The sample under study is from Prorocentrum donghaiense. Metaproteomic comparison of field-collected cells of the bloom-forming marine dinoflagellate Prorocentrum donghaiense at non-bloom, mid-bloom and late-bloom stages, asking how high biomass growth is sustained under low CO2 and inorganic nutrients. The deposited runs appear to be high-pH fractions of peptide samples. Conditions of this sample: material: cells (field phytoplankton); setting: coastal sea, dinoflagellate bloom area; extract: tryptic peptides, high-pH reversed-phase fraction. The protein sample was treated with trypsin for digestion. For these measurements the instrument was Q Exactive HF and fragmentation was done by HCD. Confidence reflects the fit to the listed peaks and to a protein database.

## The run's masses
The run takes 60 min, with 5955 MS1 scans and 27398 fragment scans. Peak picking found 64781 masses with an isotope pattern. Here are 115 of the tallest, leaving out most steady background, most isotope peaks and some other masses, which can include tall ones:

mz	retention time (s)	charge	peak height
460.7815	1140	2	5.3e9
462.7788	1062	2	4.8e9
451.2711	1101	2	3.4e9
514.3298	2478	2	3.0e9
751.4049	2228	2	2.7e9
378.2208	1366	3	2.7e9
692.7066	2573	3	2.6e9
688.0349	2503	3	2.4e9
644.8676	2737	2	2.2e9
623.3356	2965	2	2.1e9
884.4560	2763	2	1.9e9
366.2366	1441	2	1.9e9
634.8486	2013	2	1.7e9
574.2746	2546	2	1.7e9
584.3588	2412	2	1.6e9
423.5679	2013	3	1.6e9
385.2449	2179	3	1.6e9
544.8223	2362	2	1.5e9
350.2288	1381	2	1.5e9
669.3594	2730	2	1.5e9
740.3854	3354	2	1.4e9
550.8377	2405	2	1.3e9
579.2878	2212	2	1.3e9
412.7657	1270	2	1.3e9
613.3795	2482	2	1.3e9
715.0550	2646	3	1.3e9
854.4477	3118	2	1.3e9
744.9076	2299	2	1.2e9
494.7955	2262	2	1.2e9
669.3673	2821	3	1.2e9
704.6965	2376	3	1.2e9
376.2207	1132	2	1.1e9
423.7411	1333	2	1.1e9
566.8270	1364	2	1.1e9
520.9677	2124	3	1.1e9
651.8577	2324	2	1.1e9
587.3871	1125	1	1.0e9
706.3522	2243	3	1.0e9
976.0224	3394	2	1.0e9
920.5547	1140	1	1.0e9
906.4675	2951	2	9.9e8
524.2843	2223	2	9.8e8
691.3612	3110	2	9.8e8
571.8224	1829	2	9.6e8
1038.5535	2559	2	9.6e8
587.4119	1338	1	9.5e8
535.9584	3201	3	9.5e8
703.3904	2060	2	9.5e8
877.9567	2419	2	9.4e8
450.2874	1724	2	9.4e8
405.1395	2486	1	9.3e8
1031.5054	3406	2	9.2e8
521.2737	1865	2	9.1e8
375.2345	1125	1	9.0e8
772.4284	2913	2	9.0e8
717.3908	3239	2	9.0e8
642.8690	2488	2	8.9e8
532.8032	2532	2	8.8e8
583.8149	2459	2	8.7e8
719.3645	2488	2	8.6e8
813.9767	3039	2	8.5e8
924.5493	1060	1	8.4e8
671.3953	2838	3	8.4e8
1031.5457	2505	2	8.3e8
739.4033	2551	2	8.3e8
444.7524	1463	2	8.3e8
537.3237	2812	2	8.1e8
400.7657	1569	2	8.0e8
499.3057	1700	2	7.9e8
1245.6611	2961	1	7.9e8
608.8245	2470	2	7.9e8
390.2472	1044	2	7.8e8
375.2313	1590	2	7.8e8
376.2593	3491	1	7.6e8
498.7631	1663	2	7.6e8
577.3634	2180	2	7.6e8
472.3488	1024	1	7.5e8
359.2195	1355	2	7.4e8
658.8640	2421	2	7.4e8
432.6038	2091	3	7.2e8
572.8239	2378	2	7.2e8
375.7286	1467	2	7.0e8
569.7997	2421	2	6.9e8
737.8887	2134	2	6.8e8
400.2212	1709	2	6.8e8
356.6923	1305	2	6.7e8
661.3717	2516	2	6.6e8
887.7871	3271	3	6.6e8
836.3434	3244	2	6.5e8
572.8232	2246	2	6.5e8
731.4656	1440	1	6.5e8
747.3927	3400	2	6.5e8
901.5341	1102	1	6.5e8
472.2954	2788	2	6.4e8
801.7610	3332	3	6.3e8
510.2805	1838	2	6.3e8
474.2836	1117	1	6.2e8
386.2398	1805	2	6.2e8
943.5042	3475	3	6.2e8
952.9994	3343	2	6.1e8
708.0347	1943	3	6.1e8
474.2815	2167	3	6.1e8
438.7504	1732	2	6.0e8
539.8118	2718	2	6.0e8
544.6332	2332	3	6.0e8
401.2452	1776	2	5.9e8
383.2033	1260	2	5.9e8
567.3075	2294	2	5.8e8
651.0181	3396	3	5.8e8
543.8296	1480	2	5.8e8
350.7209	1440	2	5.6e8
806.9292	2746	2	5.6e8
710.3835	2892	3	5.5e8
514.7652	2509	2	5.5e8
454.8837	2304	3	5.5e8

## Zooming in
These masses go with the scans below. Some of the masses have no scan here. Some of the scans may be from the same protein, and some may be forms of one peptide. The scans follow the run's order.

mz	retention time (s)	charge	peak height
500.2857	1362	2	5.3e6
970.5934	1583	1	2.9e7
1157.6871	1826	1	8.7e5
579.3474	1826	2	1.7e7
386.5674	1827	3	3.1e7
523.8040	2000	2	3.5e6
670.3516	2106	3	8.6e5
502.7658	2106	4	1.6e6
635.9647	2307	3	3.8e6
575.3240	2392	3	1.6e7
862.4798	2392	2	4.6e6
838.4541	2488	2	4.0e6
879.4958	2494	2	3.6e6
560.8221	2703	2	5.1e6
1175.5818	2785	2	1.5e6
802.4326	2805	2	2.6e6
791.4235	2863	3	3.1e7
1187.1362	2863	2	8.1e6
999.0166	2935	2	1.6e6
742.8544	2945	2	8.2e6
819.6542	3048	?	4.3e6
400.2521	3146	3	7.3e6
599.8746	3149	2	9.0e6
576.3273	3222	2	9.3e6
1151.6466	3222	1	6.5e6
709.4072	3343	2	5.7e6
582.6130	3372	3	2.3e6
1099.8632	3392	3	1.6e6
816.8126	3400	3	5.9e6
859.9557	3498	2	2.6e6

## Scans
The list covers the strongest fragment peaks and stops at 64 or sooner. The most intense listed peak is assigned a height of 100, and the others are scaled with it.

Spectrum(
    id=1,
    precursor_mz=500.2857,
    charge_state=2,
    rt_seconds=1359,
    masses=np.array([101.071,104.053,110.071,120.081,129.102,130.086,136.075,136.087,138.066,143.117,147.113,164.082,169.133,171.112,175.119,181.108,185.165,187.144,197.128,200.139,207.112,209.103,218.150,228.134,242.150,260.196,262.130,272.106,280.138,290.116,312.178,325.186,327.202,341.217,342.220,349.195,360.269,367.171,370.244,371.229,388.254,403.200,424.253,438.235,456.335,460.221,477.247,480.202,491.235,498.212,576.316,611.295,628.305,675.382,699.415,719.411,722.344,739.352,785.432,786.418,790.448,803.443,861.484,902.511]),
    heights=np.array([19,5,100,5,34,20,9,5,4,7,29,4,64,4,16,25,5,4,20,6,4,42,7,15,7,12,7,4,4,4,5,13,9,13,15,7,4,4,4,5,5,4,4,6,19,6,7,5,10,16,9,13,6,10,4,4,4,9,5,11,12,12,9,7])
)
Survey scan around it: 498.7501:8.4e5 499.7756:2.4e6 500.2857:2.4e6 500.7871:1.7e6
Likeliest peptide: PVQVVQMAK (0.99)
Peak labels: 101.071 is immonium Q, 104.053 is immonium M, 129.102 is y1-H2O, 130.086 is y1-NH3, 147.113 is y1, 169.133 is a2, 197.128 is b2, 200.139 is y2-H2O, 218.150 is y2, 325.186 is b3, 327.202 is internal VQV, 424.253 is b4, 460.221 is y4-NH3, 477.247 is y4, 576.316 is y5, 675.382 is y6, 786.418 is y7-NH3, 803.443 is y7, 902.511 is y8

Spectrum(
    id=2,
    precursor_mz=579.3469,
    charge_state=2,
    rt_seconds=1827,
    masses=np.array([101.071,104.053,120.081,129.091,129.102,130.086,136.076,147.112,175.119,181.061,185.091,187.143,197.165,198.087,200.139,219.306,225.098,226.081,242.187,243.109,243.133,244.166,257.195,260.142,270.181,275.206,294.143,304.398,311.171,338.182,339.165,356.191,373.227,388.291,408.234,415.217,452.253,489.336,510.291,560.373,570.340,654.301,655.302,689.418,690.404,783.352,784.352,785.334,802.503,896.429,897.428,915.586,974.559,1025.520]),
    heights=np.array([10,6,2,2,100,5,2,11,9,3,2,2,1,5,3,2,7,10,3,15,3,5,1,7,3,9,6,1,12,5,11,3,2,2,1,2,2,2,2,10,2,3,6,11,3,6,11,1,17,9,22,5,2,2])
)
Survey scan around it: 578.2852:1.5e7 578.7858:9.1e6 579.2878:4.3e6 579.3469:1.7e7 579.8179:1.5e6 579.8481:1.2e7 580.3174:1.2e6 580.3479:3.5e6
Likeliest peptide: QNILEATLKK (0.99)
Peak labels: 101.071 is a1, 129.102 is y1-H2O, 130.086 is y1-NH3, 147.112 is y1, 225.098 is b2-H2O, 226.081 is b2-NH3, 243.109 is b2, 257.195 is y2-H2O, 275.206 is y2, 338.182 is b3-H2O, 339.165 is b3-NH3, 356.191 is b3, 388.291 is y3, 415.217 is internal LEAT, 452.253 is b4-NH3, 489.336 is y4, 560.373 is y5, 570.340 is prec-H2O++, 689.418 is y6, 802.503 is y7, 915.586 is y8

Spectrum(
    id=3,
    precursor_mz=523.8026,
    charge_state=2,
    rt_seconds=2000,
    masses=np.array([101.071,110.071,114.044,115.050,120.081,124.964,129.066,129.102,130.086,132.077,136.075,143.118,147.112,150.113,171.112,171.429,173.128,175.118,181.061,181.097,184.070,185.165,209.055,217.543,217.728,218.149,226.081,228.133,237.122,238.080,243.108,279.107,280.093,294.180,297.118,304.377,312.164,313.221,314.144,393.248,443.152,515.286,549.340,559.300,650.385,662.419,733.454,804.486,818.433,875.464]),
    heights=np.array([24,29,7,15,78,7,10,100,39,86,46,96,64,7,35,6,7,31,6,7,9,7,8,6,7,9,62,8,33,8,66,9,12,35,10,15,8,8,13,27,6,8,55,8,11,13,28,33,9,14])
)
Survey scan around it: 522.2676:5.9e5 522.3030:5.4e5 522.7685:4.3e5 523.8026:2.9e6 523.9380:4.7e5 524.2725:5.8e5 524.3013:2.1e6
Likeliest peptide: NQAAIGVVFK (0.99)
Peak labels: 101.071 is immonium Q, 120.081 is immonium F, 129.102 is y1-H2O, 130.086 is y1-NH3, 143.118 is internal IG-CO, 147.112 is y1, 171.112 is internal IG, 226.081 is b2-NH3, 243.108 is b2, 294.180 is y2, 297.118 is b3-NH3, 314.144 is b3, 393.248 is y3, 515.286 is prec-NH3++, 549.340 is y5, 662.419 is y6, 733.454 is y7, 804.486 is y8

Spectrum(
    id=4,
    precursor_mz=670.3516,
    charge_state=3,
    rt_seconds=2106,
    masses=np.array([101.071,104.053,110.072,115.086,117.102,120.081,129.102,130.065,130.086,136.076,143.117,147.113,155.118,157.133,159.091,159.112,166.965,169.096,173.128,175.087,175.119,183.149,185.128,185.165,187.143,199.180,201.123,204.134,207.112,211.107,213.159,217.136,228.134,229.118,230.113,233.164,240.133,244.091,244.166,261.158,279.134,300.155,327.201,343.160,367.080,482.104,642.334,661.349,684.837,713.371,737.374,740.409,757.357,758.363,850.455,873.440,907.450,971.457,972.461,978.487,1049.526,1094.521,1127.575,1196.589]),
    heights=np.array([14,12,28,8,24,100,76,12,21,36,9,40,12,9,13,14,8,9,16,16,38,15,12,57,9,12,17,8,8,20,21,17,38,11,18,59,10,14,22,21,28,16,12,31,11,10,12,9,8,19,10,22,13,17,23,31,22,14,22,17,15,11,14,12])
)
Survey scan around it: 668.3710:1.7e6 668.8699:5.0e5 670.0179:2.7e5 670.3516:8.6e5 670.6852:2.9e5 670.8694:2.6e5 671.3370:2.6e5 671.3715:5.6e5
Likeliest peptide: VQDLALTAFAAGHAASAHTR at M+1 (0.99)
Peak labels: 101.071 is immonium Q, 110.072 is immonium H, 120.081 is immonium F, 175.119 is y1, 211.107 is b2-NH3, 228.134 is b2, 230.113 is internal AAS, 300.155 is internal DLA, 343.160 is b3, 642.334 is y6, 684.837 is y14++, 713.371 is y7, 907.450 is y9, 978.487 is y10, 1049.526 is y11, 1196.589 is y12

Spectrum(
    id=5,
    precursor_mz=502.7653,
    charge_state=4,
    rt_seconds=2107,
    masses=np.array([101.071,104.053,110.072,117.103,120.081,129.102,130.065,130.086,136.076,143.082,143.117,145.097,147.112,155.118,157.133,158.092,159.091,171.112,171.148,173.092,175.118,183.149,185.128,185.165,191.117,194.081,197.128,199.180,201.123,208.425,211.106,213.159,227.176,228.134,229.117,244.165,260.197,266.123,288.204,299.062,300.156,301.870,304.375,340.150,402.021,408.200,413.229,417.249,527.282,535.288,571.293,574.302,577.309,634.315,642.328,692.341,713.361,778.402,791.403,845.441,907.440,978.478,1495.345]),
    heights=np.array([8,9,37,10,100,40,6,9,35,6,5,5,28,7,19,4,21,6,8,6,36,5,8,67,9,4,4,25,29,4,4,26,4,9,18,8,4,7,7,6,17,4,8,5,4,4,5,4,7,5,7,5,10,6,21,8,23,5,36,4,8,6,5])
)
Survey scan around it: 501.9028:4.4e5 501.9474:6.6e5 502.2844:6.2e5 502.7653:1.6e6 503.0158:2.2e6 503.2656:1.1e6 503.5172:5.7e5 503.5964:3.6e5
Likeliest peptide: VQDLALTAFAAGHAASAHTR (0.98)
Peak labels: 101.071 is immonium Q, 110.072 is immonium H, 120.081 is immonium F, 158.092 is y1-NH3, 175.118 is y1, 211.106 is b2-NH3, 228.134 is b2, 266.123 is internal AGH, 300.156 is internal DLA, 413.229 is y3, 527.282 is b5, 571.293 is y5, 634.315 is y13++, 642.328 is y6, 713.361 is y7, 907.440 is y9, 978.478 is y10

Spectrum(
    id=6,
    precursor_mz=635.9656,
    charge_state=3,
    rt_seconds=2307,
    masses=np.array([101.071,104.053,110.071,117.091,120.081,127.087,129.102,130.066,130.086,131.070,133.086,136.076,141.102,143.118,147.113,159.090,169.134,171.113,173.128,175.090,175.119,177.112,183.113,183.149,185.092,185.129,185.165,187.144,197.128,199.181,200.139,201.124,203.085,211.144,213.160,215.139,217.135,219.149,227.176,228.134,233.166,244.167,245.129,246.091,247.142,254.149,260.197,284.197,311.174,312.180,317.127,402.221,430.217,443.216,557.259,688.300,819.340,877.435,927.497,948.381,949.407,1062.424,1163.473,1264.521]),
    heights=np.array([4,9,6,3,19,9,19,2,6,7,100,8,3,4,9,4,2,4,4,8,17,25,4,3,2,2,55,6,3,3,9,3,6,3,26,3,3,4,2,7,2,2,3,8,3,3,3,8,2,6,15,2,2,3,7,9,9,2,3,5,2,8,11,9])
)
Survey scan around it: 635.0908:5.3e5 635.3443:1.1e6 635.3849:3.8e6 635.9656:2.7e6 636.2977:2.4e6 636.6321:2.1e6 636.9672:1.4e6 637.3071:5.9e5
Likeliest peptide: LVAMNLTTNEMMNMHR (0.99)
Peak labels: 104.053 is immonium M, 110.071 is immonium H, 175.119 is y1, 185.165 is a2, 213.160 is b2, 284.197 is b3, 312.180 is y2, 317.127 is internal AMN, 443.216 is y3, 557.259 is y4, 688.300 is y5, 819.340 is y6, 948.381 is y7, 1062.424 is y8, 1163.473 is y9, 1264.521 is y10

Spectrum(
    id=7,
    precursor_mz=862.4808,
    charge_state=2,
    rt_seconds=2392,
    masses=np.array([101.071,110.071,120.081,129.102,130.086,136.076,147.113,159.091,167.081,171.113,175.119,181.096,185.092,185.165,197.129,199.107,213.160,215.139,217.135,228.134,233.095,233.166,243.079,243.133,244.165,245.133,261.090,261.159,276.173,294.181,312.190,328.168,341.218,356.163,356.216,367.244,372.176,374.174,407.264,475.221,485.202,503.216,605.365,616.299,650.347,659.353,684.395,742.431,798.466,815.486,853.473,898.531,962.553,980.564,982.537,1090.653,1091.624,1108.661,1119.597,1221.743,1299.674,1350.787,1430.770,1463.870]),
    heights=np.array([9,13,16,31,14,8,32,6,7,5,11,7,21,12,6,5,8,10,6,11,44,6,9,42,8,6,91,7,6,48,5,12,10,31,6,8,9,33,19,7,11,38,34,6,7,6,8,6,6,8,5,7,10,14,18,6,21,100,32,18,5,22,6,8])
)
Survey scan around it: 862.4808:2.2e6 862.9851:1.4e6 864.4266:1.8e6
Likeliest peptide: EMIELPLRHPTLFK (0.99)
Peak labels: 110.071 is immonium H, 120.081 is immonium F, 129.102 is y1-H2O, 130.086 is y1-NH3, 147.113 is y1, 171.113 is internal PT-CO, 181.096 is internal PT-H2O, 197.129 is internal TL-H2O, 199.107 is internal PT, 215.139 is internal TL, 217.135 is internal MI-CO, 233.095 is a2, 233.166 is internal LF-CO, 243.079 is b2-H2O, 243.133 is internal IE, 245.133 is internal MI, 261.090 is b2, 261.159 is internal LF, 294.181 is y2, 312.190 is internal PTL, 356.163 is b3-H2O, 356.216 is internal IEL, 367.244 is internal PLR, 374.174 is b3, 407.264 is y3, 475.221 is a4, 485.202 is b4-H2O, 503.216 is b4, 605.365 is y5, 616.299 is b5, 650.347 is b11-H2O++, 659.353 is b11++, 742.431 is y6, 853.473 is prec-H2O++, 898.531 is y7, 982.537 is b8, 1090.653 is y9-H2O, 1091.624 is y9-NH3, 1108.661 is y9, 1119.597 is b9, 1221.743 is y10, 1299.674 is b11-H2O, 1350.787 is y11, 1430.770 is b12, 1463.870 is y12

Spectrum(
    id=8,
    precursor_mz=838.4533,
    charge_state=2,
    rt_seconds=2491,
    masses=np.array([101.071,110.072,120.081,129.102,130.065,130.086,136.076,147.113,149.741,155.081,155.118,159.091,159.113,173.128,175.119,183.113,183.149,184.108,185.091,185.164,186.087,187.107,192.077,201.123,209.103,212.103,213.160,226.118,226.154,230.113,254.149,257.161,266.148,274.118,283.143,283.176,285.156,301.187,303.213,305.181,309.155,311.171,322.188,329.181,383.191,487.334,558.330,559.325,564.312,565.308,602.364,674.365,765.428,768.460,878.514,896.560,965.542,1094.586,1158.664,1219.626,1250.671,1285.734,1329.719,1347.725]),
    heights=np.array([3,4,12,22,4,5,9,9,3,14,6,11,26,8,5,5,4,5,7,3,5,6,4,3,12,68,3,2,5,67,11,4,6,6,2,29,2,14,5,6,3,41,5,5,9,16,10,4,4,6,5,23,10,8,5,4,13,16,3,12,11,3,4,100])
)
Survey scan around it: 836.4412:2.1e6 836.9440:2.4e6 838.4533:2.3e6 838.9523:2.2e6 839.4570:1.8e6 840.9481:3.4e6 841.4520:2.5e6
Likeliest peptide: GATVPGVESLYDAIRK (0.99)
Peak labels: 101.071 is a2, 129.102 is y1-H2O, 130.086 is y1-NH3, 136.076 is immonium Y, 147.113 is y1, 155.081 is internal PG, 173.128 is internal TV-CO, 183.113 is internal TV-H2O, 201.123 is internal TV, 212.103 is b3-H2O, 230.113 is b3, 254.149 is internal VPG, 301.187 is a4, 303.213 is y2, 311.171 is b4-H2O, 329.181 is b4, 383.191 is internal PGVE, 487.334 is y4, 564.312 is b7-H2O, 602.364 is y5, 674.365 is y12++, 765.428 is y6, 878.514 is y7, 965.542 is y8, 1094.586 is y9, 1250.671 is y11, 1329.719 is y12-H2O, 1347.725 is y12

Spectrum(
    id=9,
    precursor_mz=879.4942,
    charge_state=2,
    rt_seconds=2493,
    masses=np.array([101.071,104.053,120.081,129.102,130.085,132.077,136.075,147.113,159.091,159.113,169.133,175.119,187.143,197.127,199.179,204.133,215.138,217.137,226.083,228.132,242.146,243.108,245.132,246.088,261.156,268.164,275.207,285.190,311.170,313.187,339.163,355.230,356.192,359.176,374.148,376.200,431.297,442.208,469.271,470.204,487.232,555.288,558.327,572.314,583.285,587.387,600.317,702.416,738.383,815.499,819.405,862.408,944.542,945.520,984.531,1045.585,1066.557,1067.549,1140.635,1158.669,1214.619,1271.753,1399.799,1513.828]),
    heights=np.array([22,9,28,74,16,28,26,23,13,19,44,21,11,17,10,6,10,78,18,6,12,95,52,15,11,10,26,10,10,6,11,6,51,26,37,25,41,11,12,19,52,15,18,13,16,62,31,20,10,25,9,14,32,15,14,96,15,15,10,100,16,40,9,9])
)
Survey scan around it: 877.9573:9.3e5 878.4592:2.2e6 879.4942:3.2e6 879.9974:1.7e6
Likeliest peptide: IMNQLLTEIDGVGVKK (0.99)
Peak labels: 101.071 is immonium Q, 104.053 is immonium M, 129.102 is y1-H2O, 130.085 is y1-NH3, 147.113 is y1, 187.143 is internal LT-CO, 197.127 is internal LT-H2O, 215.138 is internal LT, 217.137 is a2, 243.108 is internal NQ, 245.132 is b2, 246.088 is internal MN, 275.207 is y2, 285.190 is internal GVK, 313.187 is internal GVGV, 356.192 is internal NQL, 359.176 is b3, 374.148 is internal MNQ, 431.297 is y4, 470.204 is b4-NH3, 487.232 is b4, 583.285 is b5-NH3, 587.387 is y6, 600.317 is b5, 702.416 is y7, 815.499 is y8, 944.542 is y9, 1045.585 is y10, 1158.669 is y11, 1271.753 is y12, 1399.799 is y13

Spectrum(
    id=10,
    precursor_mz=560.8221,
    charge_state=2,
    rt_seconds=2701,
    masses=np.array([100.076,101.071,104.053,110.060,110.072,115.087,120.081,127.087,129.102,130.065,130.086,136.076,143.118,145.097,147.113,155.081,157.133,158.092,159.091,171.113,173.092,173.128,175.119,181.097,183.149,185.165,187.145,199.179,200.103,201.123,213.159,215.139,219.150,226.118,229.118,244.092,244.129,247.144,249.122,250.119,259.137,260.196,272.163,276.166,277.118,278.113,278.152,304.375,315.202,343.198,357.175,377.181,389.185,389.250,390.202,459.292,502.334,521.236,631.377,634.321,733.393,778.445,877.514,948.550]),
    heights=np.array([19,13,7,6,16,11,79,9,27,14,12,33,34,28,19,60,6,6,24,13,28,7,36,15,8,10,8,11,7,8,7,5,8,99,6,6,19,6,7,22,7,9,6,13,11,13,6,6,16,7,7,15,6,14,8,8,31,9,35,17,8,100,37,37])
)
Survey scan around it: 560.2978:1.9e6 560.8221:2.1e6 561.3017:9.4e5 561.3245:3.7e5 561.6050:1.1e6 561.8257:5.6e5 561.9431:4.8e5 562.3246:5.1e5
Likeliest peptide: ATAVFELLTR (0.99)
Peak labels: 120.081 is immonium F, 143.118 is internal AV-CO, 145.097 is a2, 155.081 is b2-H2O, 158.092 is y1-NH3, 171.113 is internal AV, 173.092 is b2, 175.119 is y1, 187.145 is internal LT-CO, 215.139 is internal LT, 219.150 is internal VF-CO, 226.118 is b3-H2O, 244.129 is b3, 247.144 is internal VF, 249.122 is internal FE-CO, 259.137 is y2-NH3, 272.163 is internal TAV, 276.166 is y2, 277.118 is internal FE, 315.202 is a4, 343.198 is b4, 389.250 is y3, 390.202 is internal FEL, 502.334 is y4, 631.377 is y5, 778.445 is y6, 877.514 is y7, 948.550 is y8

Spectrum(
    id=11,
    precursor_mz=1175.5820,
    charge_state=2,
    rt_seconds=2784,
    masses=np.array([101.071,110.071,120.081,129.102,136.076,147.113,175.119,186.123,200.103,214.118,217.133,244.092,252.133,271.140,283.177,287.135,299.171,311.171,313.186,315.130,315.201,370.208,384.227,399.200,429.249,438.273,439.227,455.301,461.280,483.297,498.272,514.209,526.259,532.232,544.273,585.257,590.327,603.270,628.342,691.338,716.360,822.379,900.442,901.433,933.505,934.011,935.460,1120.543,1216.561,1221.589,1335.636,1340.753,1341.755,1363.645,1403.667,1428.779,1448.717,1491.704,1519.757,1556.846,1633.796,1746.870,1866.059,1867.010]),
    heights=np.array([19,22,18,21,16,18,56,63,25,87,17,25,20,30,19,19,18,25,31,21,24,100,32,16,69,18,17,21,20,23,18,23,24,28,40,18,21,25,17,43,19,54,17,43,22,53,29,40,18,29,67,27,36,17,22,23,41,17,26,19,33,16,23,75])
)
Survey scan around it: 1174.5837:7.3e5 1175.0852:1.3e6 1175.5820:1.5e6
Likeliest peptide: unassigned

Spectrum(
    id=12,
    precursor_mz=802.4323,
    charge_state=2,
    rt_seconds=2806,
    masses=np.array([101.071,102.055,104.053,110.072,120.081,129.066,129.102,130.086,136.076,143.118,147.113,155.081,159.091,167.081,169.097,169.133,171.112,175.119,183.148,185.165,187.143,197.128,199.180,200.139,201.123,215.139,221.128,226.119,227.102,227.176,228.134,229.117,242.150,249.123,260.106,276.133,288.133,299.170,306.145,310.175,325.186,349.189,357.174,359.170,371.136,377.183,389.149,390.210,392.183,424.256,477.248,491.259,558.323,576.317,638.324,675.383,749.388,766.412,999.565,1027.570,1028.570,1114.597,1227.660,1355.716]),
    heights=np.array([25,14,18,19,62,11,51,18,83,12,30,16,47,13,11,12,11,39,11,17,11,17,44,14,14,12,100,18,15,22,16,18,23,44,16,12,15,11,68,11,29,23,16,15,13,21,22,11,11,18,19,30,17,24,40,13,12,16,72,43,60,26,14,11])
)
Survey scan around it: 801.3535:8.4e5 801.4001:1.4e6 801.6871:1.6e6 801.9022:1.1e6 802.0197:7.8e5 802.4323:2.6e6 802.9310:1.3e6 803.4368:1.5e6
Relative to scan 1, this peptide measures about 604.29 Da heavier. Recurring here: scan 1's y1, y4, y5 and y6.
Likeliest peptide: TFGALDPVQVVQMAK (0.99)
Peak labels: 101.071 is immonium Q, 104.053 is immonium M, 120.081 is immonium F, 129.102 is y1-H2O, 130.086 is y1-NH3, 147.113 is y1, 200.139 is y2-H2O, 201.123 is y2-NH3, 221.128 is a2, 242.150 is internal GAL, 249.123 is b2, 276.133 is internal FGA, 288.133 is b3-H2O, 306.145 is b3, 325.186 is internal PVQ, 349.189 is y3, 357.174 is internal GALD, 359.170 is b4-H2O, 377.183 is b4, 424.256 is internal PVQV, 477.248 is y4, 576.317 is y5, 675.383 is y6, 999.565 is y9, 1114.597 is y10, 1227.660 is y11, 1355.716 is y13

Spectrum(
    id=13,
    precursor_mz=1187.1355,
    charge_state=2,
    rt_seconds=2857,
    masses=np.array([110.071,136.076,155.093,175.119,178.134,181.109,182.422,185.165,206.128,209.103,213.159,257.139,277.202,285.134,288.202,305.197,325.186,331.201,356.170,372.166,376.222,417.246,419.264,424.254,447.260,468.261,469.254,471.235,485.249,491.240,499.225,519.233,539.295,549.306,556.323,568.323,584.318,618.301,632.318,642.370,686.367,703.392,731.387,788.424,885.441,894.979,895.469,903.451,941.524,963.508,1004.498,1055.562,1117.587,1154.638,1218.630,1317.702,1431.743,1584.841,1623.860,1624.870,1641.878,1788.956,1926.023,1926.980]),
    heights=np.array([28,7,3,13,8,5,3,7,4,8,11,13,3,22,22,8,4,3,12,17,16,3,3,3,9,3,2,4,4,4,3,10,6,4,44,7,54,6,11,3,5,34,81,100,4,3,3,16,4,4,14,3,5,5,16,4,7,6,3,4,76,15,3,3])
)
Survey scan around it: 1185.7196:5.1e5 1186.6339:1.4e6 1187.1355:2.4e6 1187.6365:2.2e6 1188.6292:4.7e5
Likeliest peptide: LVYAHFPINVTITN[Deamidated]GGGTVEIR at M+1 (0.90)
Peak labels: 110.071 is immonium H, 136.076 is immonium Y, 175.119 is y1, 181.109 is internal AH-CO, 185.165 is a2, 209.103 is internal AH, 213.159 is b2, 257.139 is internal HF-CO, 285.134 is internal HF, 288.202 is y2, 325.186 is internal PIN, 356.170 is internal AHF, 372.166 is internal YAH, 376.222 is b3, 417.246 is y3, 419.264 is a4, 424.254 is internal PINV, 447.260 is b4, 471.235 is internal VYAH, 519.233 is internal YAHF, 556.323 is a5, 584.318 is b5, 703.392 is a6, 731.387 is b6, 788.424 is y8, 885.441 is y9-H2O, 894.979 is y17++, 903.451 is y9, 941.524 is b8, 963.508 is y18++, 1004.498 is y10, 1055.562 is b9, 1117.587 is y11, 1154.638 is b10, 1218.630 is y12, 1317.702 is y13, 1431.743 is y14, 1584.841 is b14, 1623.860 is b15-H2O, 1624.870 is b15-H2O iso1, 1788.956 is y17, 1926.023 is y18

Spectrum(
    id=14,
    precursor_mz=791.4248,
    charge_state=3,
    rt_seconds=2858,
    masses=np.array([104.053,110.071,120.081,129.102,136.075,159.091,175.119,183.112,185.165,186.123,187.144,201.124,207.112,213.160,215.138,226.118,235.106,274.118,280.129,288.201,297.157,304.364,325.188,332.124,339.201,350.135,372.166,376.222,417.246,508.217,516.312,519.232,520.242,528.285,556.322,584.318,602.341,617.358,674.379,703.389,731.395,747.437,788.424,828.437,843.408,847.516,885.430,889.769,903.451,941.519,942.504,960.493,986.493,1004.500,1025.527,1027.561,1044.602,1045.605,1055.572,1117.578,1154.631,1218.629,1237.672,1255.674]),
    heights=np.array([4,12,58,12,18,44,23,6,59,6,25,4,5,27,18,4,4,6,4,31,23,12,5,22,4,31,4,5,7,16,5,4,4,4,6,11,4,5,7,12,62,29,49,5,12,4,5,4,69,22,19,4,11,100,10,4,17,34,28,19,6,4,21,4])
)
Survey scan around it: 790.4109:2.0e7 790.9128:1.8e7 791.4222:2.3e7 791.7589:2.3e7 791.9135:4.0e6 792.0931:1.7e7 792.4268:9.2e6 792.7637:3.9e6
Likeliest peptide: LVYAHFPINVTITN[Deamidated]GGGTVEIR (0.99)
Peak labels: 110.071 is immonium H, 120.081 is immonium F, 136.075 is immonium Y, 175.119 is y1, 183.112 is internal VT-H2O, 185.165 is a2, 187.144 is internal TI-CO, 201.124 is internal VT, 207.112 is internal YA-CO, 213.160 is b2, 215.138 is internal TI, 235.106 is internal YA, 288.201 is y2, 325.188 is internal PIN, 372.166 is internal YAH, 376.222 is b3, 417.246 is y3, 516.312 is y4, 519.232 is internal YAHF, 528.285 is b9++, 556.322 is a5, 584.318 is b5, 617.358 is y5, 674.379 is y6, 703.389 is a6, 731.395 is b6, 788.424 is y8, 828.437 is b7, 885.430 is y9-H2O, 903.451 is y9, 941.519 is b8, 986.493 is y10-H2O, 1004.500 is y10, 1055.572 is b9, 1117.578 is y11, 1154.631 is b10, 1218.629 is y12, 1237.672 is b11-H2O, 1255.674 is b11

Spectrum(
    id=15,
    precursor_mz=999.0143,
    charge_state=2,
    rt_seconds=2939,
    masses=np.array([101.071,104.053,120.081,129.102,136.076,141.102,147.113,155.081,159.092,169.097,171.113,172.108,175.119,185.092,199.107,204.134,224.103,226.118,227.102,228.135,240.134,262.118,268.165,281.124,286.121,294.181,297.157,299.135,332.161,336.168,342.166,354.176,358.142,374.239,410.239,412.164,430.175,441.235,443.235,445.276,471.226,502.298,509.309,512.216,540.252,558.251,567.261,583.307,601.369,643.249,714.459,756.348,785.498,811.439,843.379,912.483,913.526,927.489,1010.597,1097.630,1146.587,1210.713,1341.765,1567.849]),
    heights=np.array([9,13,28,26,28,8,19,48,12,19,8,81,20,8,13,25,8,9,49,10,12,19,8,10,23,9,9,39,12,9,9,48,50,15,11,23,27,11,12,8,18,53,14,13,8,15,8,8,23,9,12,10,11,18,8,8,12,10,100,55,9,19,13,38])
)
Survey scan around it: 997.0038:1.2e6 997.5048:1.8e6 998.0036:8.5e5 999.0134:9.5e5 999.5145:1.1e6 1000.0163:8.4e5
Likeliest peptide: GSPGMPEMLSPGAALVGAGLGK (0.99)
Peak labels: 104.053 is immonium M, 129.102 is y1-H2O, 147.113 is y1, 204.134 is y2, 224.103 is b3-H2O, 226.118 is internal PGA, 228.135 is internal VGA, 281.124 is b4-H2O, 286.121 is internal PGM, 297.157 is internal PGAA, 299.135 is b4, 332.161 is internal MLS, 358.142 is internal MPE, 374.239 is y4, 410.239 is internal PGAAL, 412.164 is b5-H2O, 430.175 is b5, 445.276 is y5, 471.226 is internal PEML, 502.298 is y6, 509.309 is internal PGAALV, 512.216 is internal PGMPE, 601.369 is y7, 1010.597 is y12, 1097.630 is y13, 1210.713 is y14, 1341.765 is y15, 1567.849 is y17

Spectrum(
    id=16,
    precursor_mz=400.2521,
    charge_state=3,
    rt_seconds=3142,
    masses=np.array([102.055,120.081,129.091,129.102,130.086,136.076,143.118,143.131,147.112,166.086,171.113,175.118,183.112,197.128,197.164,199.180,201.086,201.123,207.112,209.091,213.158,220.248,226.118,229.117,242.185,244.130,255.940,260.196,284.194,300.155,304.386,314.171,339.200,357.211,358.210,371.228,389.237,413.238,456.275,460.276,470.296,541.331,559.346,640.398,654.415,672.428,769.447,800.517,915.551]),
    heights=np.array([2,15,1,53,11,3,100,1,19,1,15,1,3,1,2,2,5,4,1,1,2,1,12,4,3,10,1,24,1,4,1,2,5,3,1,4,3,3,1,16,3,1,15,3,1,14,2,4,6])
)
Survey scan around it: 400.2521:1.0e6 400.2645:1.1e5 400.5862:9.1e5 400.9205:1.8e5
Likeliest peptide: GLIDKLVAELK (0.99)
Peak labels: 102.055 is immonium E, 129.102 is y1-H2O, 130.086 is y1-NH3, 143.118 is a2, 147.112 is y1, 171.113 is b2, 201.086 is internal AE, 201.123 is internal ID-CO, 213.158 is internal LV, 229.117 is internal ID, 242.185 is y2-H2O, 244.130 is internal DK, 260.196 is y2, 284.194 is b3, 300.155 is internal VAE, 314.171 is internal AEL, 357.211 is internal IDK, 371.228 is y3-H2O, 389.237 is y3, 413.238 is internal LVAE, 460.276 is y4, 470.296 is internal LIDK, 541.331 is y5-H2O, 559.346 is y5, 640.398 is b6, 654.415 is y6-H2O, 672.428 is y6, 800.517 is y7, 915.551 is y8

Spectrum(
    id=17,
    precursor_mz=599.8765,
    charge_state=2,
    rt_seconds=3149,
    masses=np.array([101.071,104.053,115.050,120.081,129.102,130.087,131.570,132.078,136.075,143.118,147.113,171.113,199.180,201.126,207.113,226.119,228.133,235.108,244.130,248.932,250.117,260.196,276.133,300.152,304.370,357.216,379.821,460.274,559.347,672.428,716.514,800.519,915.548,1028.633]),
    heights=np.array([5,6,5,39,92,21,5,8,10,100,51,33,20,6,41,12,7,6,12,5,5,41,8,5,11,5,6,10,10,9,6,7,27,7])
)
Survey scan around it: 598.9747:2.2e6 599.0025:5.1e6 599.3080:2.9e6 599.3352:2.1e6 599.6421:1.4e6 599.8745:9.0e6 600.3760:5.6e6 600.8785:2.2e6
The same neutral mass as scan 16, in a different charge state and at about the same time. Shared peaks include scan 16's b2, y1, y2, y4, y5, y6, y7 and y8.
Likeliest peptide: GLIDKLVAELK (0.99)
Peak labels: 129.102 is y1-H2O, 130.087 is y1-NH3, 143.118 is a2, 147.113 is y1, 171.113 is b2, 244.130 is internal DK, 260.196 is y2, 300.152 is internal VAE, 357.216 is internal IDK, 460.274 is y4, 559.347 is y5, 672.428 is y6, 800.519 is y7, 915.548 is y8, 1028.633 is y9

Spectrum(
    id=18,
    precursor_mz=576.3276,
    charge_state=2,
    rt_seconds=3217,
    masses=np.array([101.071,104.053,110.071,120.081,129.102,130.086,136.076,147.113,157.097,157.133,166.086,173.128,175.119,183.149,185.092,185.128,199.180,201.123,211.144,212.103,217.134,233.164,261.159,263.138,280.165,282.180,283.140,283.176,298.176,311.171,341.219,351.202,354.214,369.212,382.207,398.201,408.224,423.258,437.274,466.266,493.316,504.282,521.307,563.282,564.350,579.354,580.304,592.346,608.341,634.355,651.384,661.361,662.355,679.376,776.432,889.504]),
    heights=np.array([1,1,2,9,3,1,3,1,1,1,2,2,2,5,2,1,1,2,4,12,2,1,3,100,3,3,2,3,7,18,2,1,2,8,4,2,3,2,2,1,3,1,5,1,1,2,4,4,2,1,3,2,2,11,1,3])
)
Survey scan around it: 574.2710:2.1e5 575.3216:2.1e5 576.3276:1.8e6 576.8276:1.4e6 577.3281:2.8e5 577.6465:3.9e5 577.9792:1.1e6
Likeliest peptide: SPIAPNVPLPF (0.99)
Peak labels: 120.081 is immonium F, 157.097 is a2, 157.133 is internal IA-CO, 166.086 is y1, 183.149 is internal PI-CO, 185.092 is b2, 185.128 is internal IA, 211.144 is internal PI, 212.103 is internal PN, 263.138 is y2, 280.165 is b3-H2O, 282.180 is internal PIA, 283.140 is internal APN, 298.176 is b3, 311.171 is internal PNV, 341.219 is a4, 351.202 is b4-H2O, 369.212 is b4, 382.207 is internal APNV, 408.224 is internal PNVP, 466.266 is b5, 521.307 is internal PNVPL, 563.282 is b6-NH3, 580.304 is b6, 592.346 is internal PIAPNV, 651.384 is a7, 661.361 is b7-H2O, 662.355 is b7-NH3, 679.376 is b7, 776.432 is b8, 889.504 is b9

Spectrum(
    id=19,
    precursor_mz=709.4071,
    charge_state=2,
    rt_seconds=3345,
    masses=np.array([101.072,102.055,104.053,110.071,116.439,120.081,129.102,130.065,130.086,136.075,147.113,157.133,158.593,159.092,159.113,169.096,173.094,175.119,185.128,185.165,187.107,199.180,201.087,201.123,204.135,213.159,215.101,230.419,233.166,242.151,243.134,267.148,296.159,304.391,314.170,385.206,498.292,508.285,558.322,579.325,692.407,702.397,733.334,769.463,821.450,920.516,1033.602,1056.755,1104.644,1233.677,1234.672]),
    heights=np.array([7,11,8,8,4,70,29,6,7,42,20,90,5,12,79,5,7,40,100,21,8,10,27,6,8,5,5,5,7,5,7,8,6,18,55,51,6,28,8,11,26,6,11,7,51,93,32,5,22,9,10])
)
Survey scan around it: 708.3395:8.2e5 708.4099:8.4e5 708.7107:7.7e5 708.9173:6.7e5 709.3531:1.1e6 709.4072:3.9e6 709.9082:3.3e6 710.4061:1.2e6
Likeliest peptide: ALEAIVELASFVR (0.99)
Peak labels: 102.055 is immonium E, 120.081 is immonium F, 157.133 is a2, 173.094 is internal EA-CO, 175.119 is y1, 185.128 is b2, 185.165 is internal IV-CO, 201.087 is internal EA, 213.159 is internal IV, 243.134 is internal LE, 296.159 is b3-H2O, 314.170 is b3, 385.206 is b4, 498.292 is b5, 508.285 is y4, 579.325 is y5, 692.407 is y6, 821.450 is y7, 920.516 is y8, 1033.602 is y9, 1104.644 is y10, 1233.677 is y11, 1234.672 is y11 iso1

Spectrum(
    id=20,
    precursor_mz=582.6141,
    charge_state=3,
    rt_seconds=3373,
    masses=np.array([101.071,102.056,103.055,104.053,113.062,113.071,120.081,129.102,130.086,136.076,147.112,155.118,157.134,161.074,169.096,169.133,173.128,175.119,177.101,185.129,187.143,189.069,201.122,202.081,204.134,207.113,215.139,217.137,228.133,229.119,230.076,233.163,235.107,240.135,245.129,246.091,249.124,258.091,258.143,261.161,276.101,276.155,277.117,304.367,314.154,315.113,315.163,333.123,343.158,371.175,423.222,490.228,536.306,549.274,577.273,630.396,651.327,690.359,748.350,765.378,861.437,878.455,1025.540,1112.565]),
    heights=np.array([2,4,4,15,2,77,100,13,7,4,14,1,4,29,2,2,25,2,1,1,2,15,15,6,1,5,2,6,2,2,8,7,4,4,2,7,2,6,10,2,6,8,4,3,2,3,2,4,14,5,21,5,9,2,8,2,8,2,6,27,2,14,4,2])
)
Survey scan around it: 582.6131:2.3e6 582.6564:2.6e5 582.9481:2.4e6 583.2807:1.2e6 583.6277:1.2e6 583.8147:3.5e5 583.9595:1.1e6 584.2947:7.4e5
Likeliest peptide: unknown

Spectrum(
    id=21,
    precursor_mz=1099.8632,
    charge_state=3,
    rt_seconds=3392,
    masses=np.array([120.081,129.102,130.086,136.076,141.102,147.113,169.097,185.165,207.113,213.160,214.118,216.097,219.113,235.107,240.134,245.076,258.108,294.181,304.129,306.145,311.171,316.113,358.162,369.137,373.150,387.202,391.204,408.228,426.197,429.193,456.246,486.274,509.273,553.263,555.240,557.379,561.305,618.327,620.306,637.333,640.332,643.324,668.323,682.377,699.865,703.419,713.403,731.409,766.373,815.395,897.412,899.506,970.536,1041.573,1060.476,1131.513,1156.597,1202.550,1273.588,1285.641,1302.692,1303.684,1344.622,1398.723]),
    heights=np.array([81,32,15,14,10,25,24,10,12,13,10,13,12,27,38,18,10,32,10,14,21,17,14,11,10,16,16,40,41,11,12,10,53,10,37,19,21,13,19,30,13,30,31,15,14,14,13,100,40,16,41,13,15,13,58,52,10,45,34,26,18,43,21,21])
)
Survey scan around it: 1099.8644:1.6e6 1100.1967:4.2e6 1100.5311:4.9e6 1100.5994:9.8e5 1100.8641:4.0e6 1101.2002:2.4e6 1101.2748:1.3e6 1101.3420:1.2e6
Likeliest peptide: KFDGLGLPAAADEIFSSSFAAAAYMEQTNFK (0.99)
Peak labels: 120.081 is immonium F, 129.102 is y1-H2O, 130.086 is y1-NH3, 136.076 is immonium Y, 141.102 is internal PA-CO, 147.113 is y1, 169.097 is internal PA, 207.113 is internal FS-CO, 214.118 is internal AAA, 216.097 is b4-NH3++, 219.113 is internal FA, 235.107 is internal FS, 240.134 is internal PAA, 245.076 is internal DE, 258.108 is internal EQ, 294.181 is y2, 306.145 is internal SFA, 311.171 is internal PAAA, 316.113 is internal ADE, 358.162 is internal DEI, 408.228 is y3, 426.197 is internal PAAAD, 509.273 is y4, 555.240 is internal PAAADE, 561.305 is b5, 618.327 is b6, 620.306 is y5-NH3, 637.333 is y5, 643.324 is b13++, 699.865 is b14++, 713.403 is b7-H2O, 731.409 is b7, 766.373 is y6, 897.412 is y7, 899.506 is b9, 970.536 is b10, 1041.573 is b11, 1060.476 is y8, 1131.513 is y9, 1156.597 is b12, 1202.550 is y10, 1273.588 is y11, 1285.641 is b13, 1344.622 is y12, 1398.723 is b14

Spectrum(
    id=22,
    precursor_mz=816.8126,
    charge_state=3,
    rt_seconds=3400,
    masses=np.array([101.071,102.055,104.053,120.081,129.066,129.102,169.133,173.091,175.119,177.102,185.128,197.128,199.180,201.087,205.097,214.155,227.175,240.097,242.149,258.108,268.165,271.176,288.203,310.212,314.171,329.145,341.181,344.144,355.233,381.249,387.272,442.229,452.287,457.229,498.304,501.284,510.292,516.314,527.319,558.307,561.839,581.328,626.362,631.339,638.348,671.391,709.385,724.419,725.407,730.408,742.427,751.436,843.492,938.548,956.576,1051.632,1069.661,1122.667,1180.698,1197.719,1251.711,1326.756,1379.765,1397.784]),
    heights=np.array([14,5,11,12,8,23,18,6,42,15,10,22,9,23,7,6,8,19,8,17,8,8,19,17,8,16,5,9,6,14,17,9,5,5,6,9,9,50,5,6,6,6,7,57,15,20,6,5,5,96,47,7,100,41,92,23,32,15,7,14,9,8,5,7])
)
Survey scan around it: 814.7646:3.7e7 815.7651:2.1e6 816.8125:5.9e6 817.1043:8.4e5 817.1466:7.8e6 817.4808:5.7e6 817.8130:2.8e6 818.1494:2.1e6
Likeliest peptide: KQMLGLAPVLAEQLLLVDEVIR (0.99)
Peak labels: 101.071 is immonium Q, 102.055 is immonium E, 104.053 is immonium M, 120.081 is b2-H2O++, 169.133 is internal PV-CO, 173.091 is internal AE-CO, 175.119 is y1, 185.128 is internal LA, 197.128 is internal PV, 199.180 is internal LL-CO, 201.087 is internal AE, 214.155 is internal QL-CO, 227.175 is internal LL, 240.097 is internal EQ-H2O, 242.149 is internal QL, 258.108 is internal EQ, 268.165 is internal APV, 271.176 is y2-NH3, 288.203 is y2, 310.212 is internal PVL, 314.171 is internal LAE, 329.145 is internal AEQ, 344.144 is internal VDE, 355.233 is internal QLL, 381.249 is internal LAPV, 387.272 is y3, 442.229 is internal LAEQ, 457.229 is internal LVDE, 498.304 is y4-H2O, 501.284 is b4, 510.292 is internal PVLAE, 516.314 is y4, 558.307 is b5, 561.839 is b11++, 626.362 is b12++, 631.339 is y5, 638.348 is internal PVLAEQ, 671.391 is b6, 724.419 is b7-H2O, 725.407 is b7-NH3, 730.408 is y6, 742.427 is b7, 843.492 is y7, 938.548 is b9, 956.576 is y8, 1051.632 is b10, 1069.661 is y9, 1122.667 is b11, 1180.698 is y10-NH3, 1197.719 is y10, 1251.711 is b12, 1326.756 is y11, 1379.765 is b13

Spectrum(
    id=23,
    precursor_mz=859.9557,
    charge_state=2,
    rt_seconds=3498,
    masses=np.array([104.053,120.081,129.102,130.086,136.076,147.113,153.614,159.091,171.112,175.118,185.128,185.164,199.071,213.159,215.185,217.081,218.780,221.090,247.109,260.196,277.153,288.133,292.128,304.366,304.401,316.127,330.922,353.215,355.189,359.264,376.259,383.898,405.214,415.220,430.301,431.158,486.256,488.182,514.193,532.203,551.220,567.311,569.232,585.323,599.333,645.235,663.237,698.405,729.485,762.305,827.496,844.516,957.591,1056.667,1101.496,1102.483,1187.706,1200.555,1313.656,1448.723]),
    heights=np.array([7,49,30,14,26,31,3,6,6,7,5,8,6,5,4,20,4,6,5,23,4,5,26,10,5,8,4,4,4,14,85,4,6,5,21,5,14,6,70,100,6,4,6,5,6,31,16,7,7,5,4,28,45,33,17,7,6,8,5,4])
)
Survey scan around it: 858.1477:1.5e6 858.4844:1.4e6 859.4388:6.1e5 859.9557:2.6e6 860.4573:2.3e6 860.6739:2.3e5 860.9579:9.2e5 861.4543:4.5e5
Likeliest peptide: [Gln->pyro-Glu]-QGFDTMVLDSLVAVLK (0.99)
Peak labels: 104.053 is immonium M, 120.081 is immonium F, 129.102 is y1-H2O, 130.086 is y1-NH3, 147.113 is y1, 171.112 is internal VA, 185.164 is internal VL-CO, 199.071 is internal DT-H2O, 213.159 is internal VL, 217.081 is internal DT, 260.196 is y2, 288.133 is a3, 316.127 is b3, 359.264 is y3, 415.220 is internal VLDS, 430.301 is y4, 431.158 is b4, 514.193 is b5-H2O, 532.203 is b5, 645.235 is b6-H2O, 663.237 is b6, 729.485 is y7, 762.305 is b7, 827.496 is y8-NH3, 844.516 is y8, 957.591 is y9, 1056.667 is y10, 1187.706 is y11

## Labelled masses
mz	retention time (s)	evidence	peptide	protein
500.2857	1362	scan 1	PVQVVQMAK	isocitrate lyase (A0ABN9U5Q3)
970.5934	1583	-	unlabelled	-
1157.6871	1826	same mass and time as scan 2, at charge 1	QNILEATLKK	Uncharacterized protein (A0ABN9WXZ5)
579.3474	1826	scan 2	QNILEATLKK	Uncharacterized protein (A0ABN9WXZ5)
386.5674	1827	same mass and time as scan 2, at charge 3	QNILEATLKK	Uncharacterized protein (A0ABN9WXZ5)
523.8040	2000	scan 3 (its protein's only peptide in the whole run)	NQAAIGVVFK	Cytoplasmic dynein 2 heavy chain 1 (A0ABN9RR54) (rests on one peptide)
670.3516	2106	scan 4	VQDLALTAFAAGHAASAHTR at M+1	Uncharacterized protein (A0ABN9XTB9)
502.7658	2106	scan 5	VQDLALTAFAAGHAASAHTR	Uncharacterized protein (A0ABN9XTB9)
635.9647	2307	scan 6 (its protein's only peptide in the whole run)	LVAMNLTTNEMMNMHR	Palmitoyltransferase (A0ABN9SIM0) (rests on one peptide)
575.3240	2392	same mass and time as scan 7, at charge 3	EMIELPLRHPTLFK	Uncharacterized protein (A0ABN9WXZ5)
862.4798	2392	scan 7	EMIELPLRHPTLFK	Uncharacterized protein (A0ABN9WXZ5)
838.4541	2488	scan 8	GATVPGVESLYDAIRK	isocitrate lyase (A0ABN9U5Q3)
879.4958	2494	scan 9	IMNQLLTEIDGVGVKK	a variant or close relative of Uncharacterized protein (A0ABN9WXZ5)
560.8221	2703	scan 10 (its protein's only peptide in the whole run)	ATAVFELLTR	Inositol-pentakisphosphate 2-kinase (A0ABN9RKJ5) (rests on one peptide)
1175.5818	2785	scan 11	unlabelled	-
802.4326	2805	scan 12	TFGALDPVQVVQMAK	isocitrate lyase (A0ABN9U5Q3)
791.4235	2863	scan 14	LVYAHFPINVTITN[Deamidated]GGGTVEIR	Large ribosomal subunit protein uL6 alpha-beta domain-containing protein (A0ABN9XEK2)
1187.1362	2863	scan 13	LVYAHFPINVTITN[Deamidated]GGGTVEIR at M+1	Large ribosomal subunit protein uL6 alpha-beta domain-containing protein (A0ABN9XEK2)
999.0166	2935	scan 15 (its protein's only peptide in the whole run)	GSPGMPEMLSPGAALVGAGLGK	Dihydroxy-acid dehydratase (A0ABN9WZQ8) (rests on one peptide)
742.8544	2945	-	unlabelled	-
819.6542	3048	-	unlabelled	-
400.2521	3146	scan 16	GLIDKLVAELK	Uncharacterized protein (A0ABN9XTB9)
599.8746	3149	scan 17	GLIDKLVAELK	Uncharacterized protein (A0ABN9XTB9)
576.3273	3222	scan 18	SPIAPNVPLPF	Uncharacterized protein (A0ABN9WXZ5)
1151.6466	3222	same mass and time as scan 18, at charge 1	SPIAPNVPLPF	Uncharacterized protein (A0ABN9WXZ5)
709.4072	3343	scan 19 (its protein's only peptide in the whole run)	ALEAIVELASFVR	K Homology domain-containing protein (A0ABN9PUW9) (rests on one peptide)
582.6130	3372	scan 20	unlabelled	-
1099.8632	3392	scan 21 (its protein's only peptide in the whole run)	KFDGLGLPAAADEIFSSSFAAAAYMEQTNFK	Phosphoglycolate phosphatase (A0ABN9TWD5) (rests on one peptide)
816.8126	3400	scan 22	KQMLGLAPVLAEQLLLVDEVIR	T-complex protein 1 subunit zeta (A0ABN9VJF4)
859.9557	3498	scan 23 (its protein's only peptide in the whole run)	[Gln->pyro-Glu]-QGFDTMVLDSLVAVLK	Uncharacterized protein (A0ABN9VBA3) (rests on one peptide)

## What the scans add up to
- Scans 1, 8 and 12: 3 peptides of isocitrate lyase (PCOR1329_LOCUS45473, A0ABN9U5Q3, Prorocentrum cordatum). These scans cover residues 100-114 and 291-306 of its 860 residues.
- Scans 2, 7, 9 and 18: 4 peptides of Uncharacterized protein (PCOR1329_LOCUS71602, A0ABN9WXZ5, Prorocentrum cordatum) or of its close relatives.
- Scans 4, 5, 16 and 17: 2 peptides of Uncharacterized protein (PCOR1329_LOCUS78555, A0ABN9XTB9, Prorocentrum cordatum). These scans cover residues 100-110 and 598-617 of its 945 residues.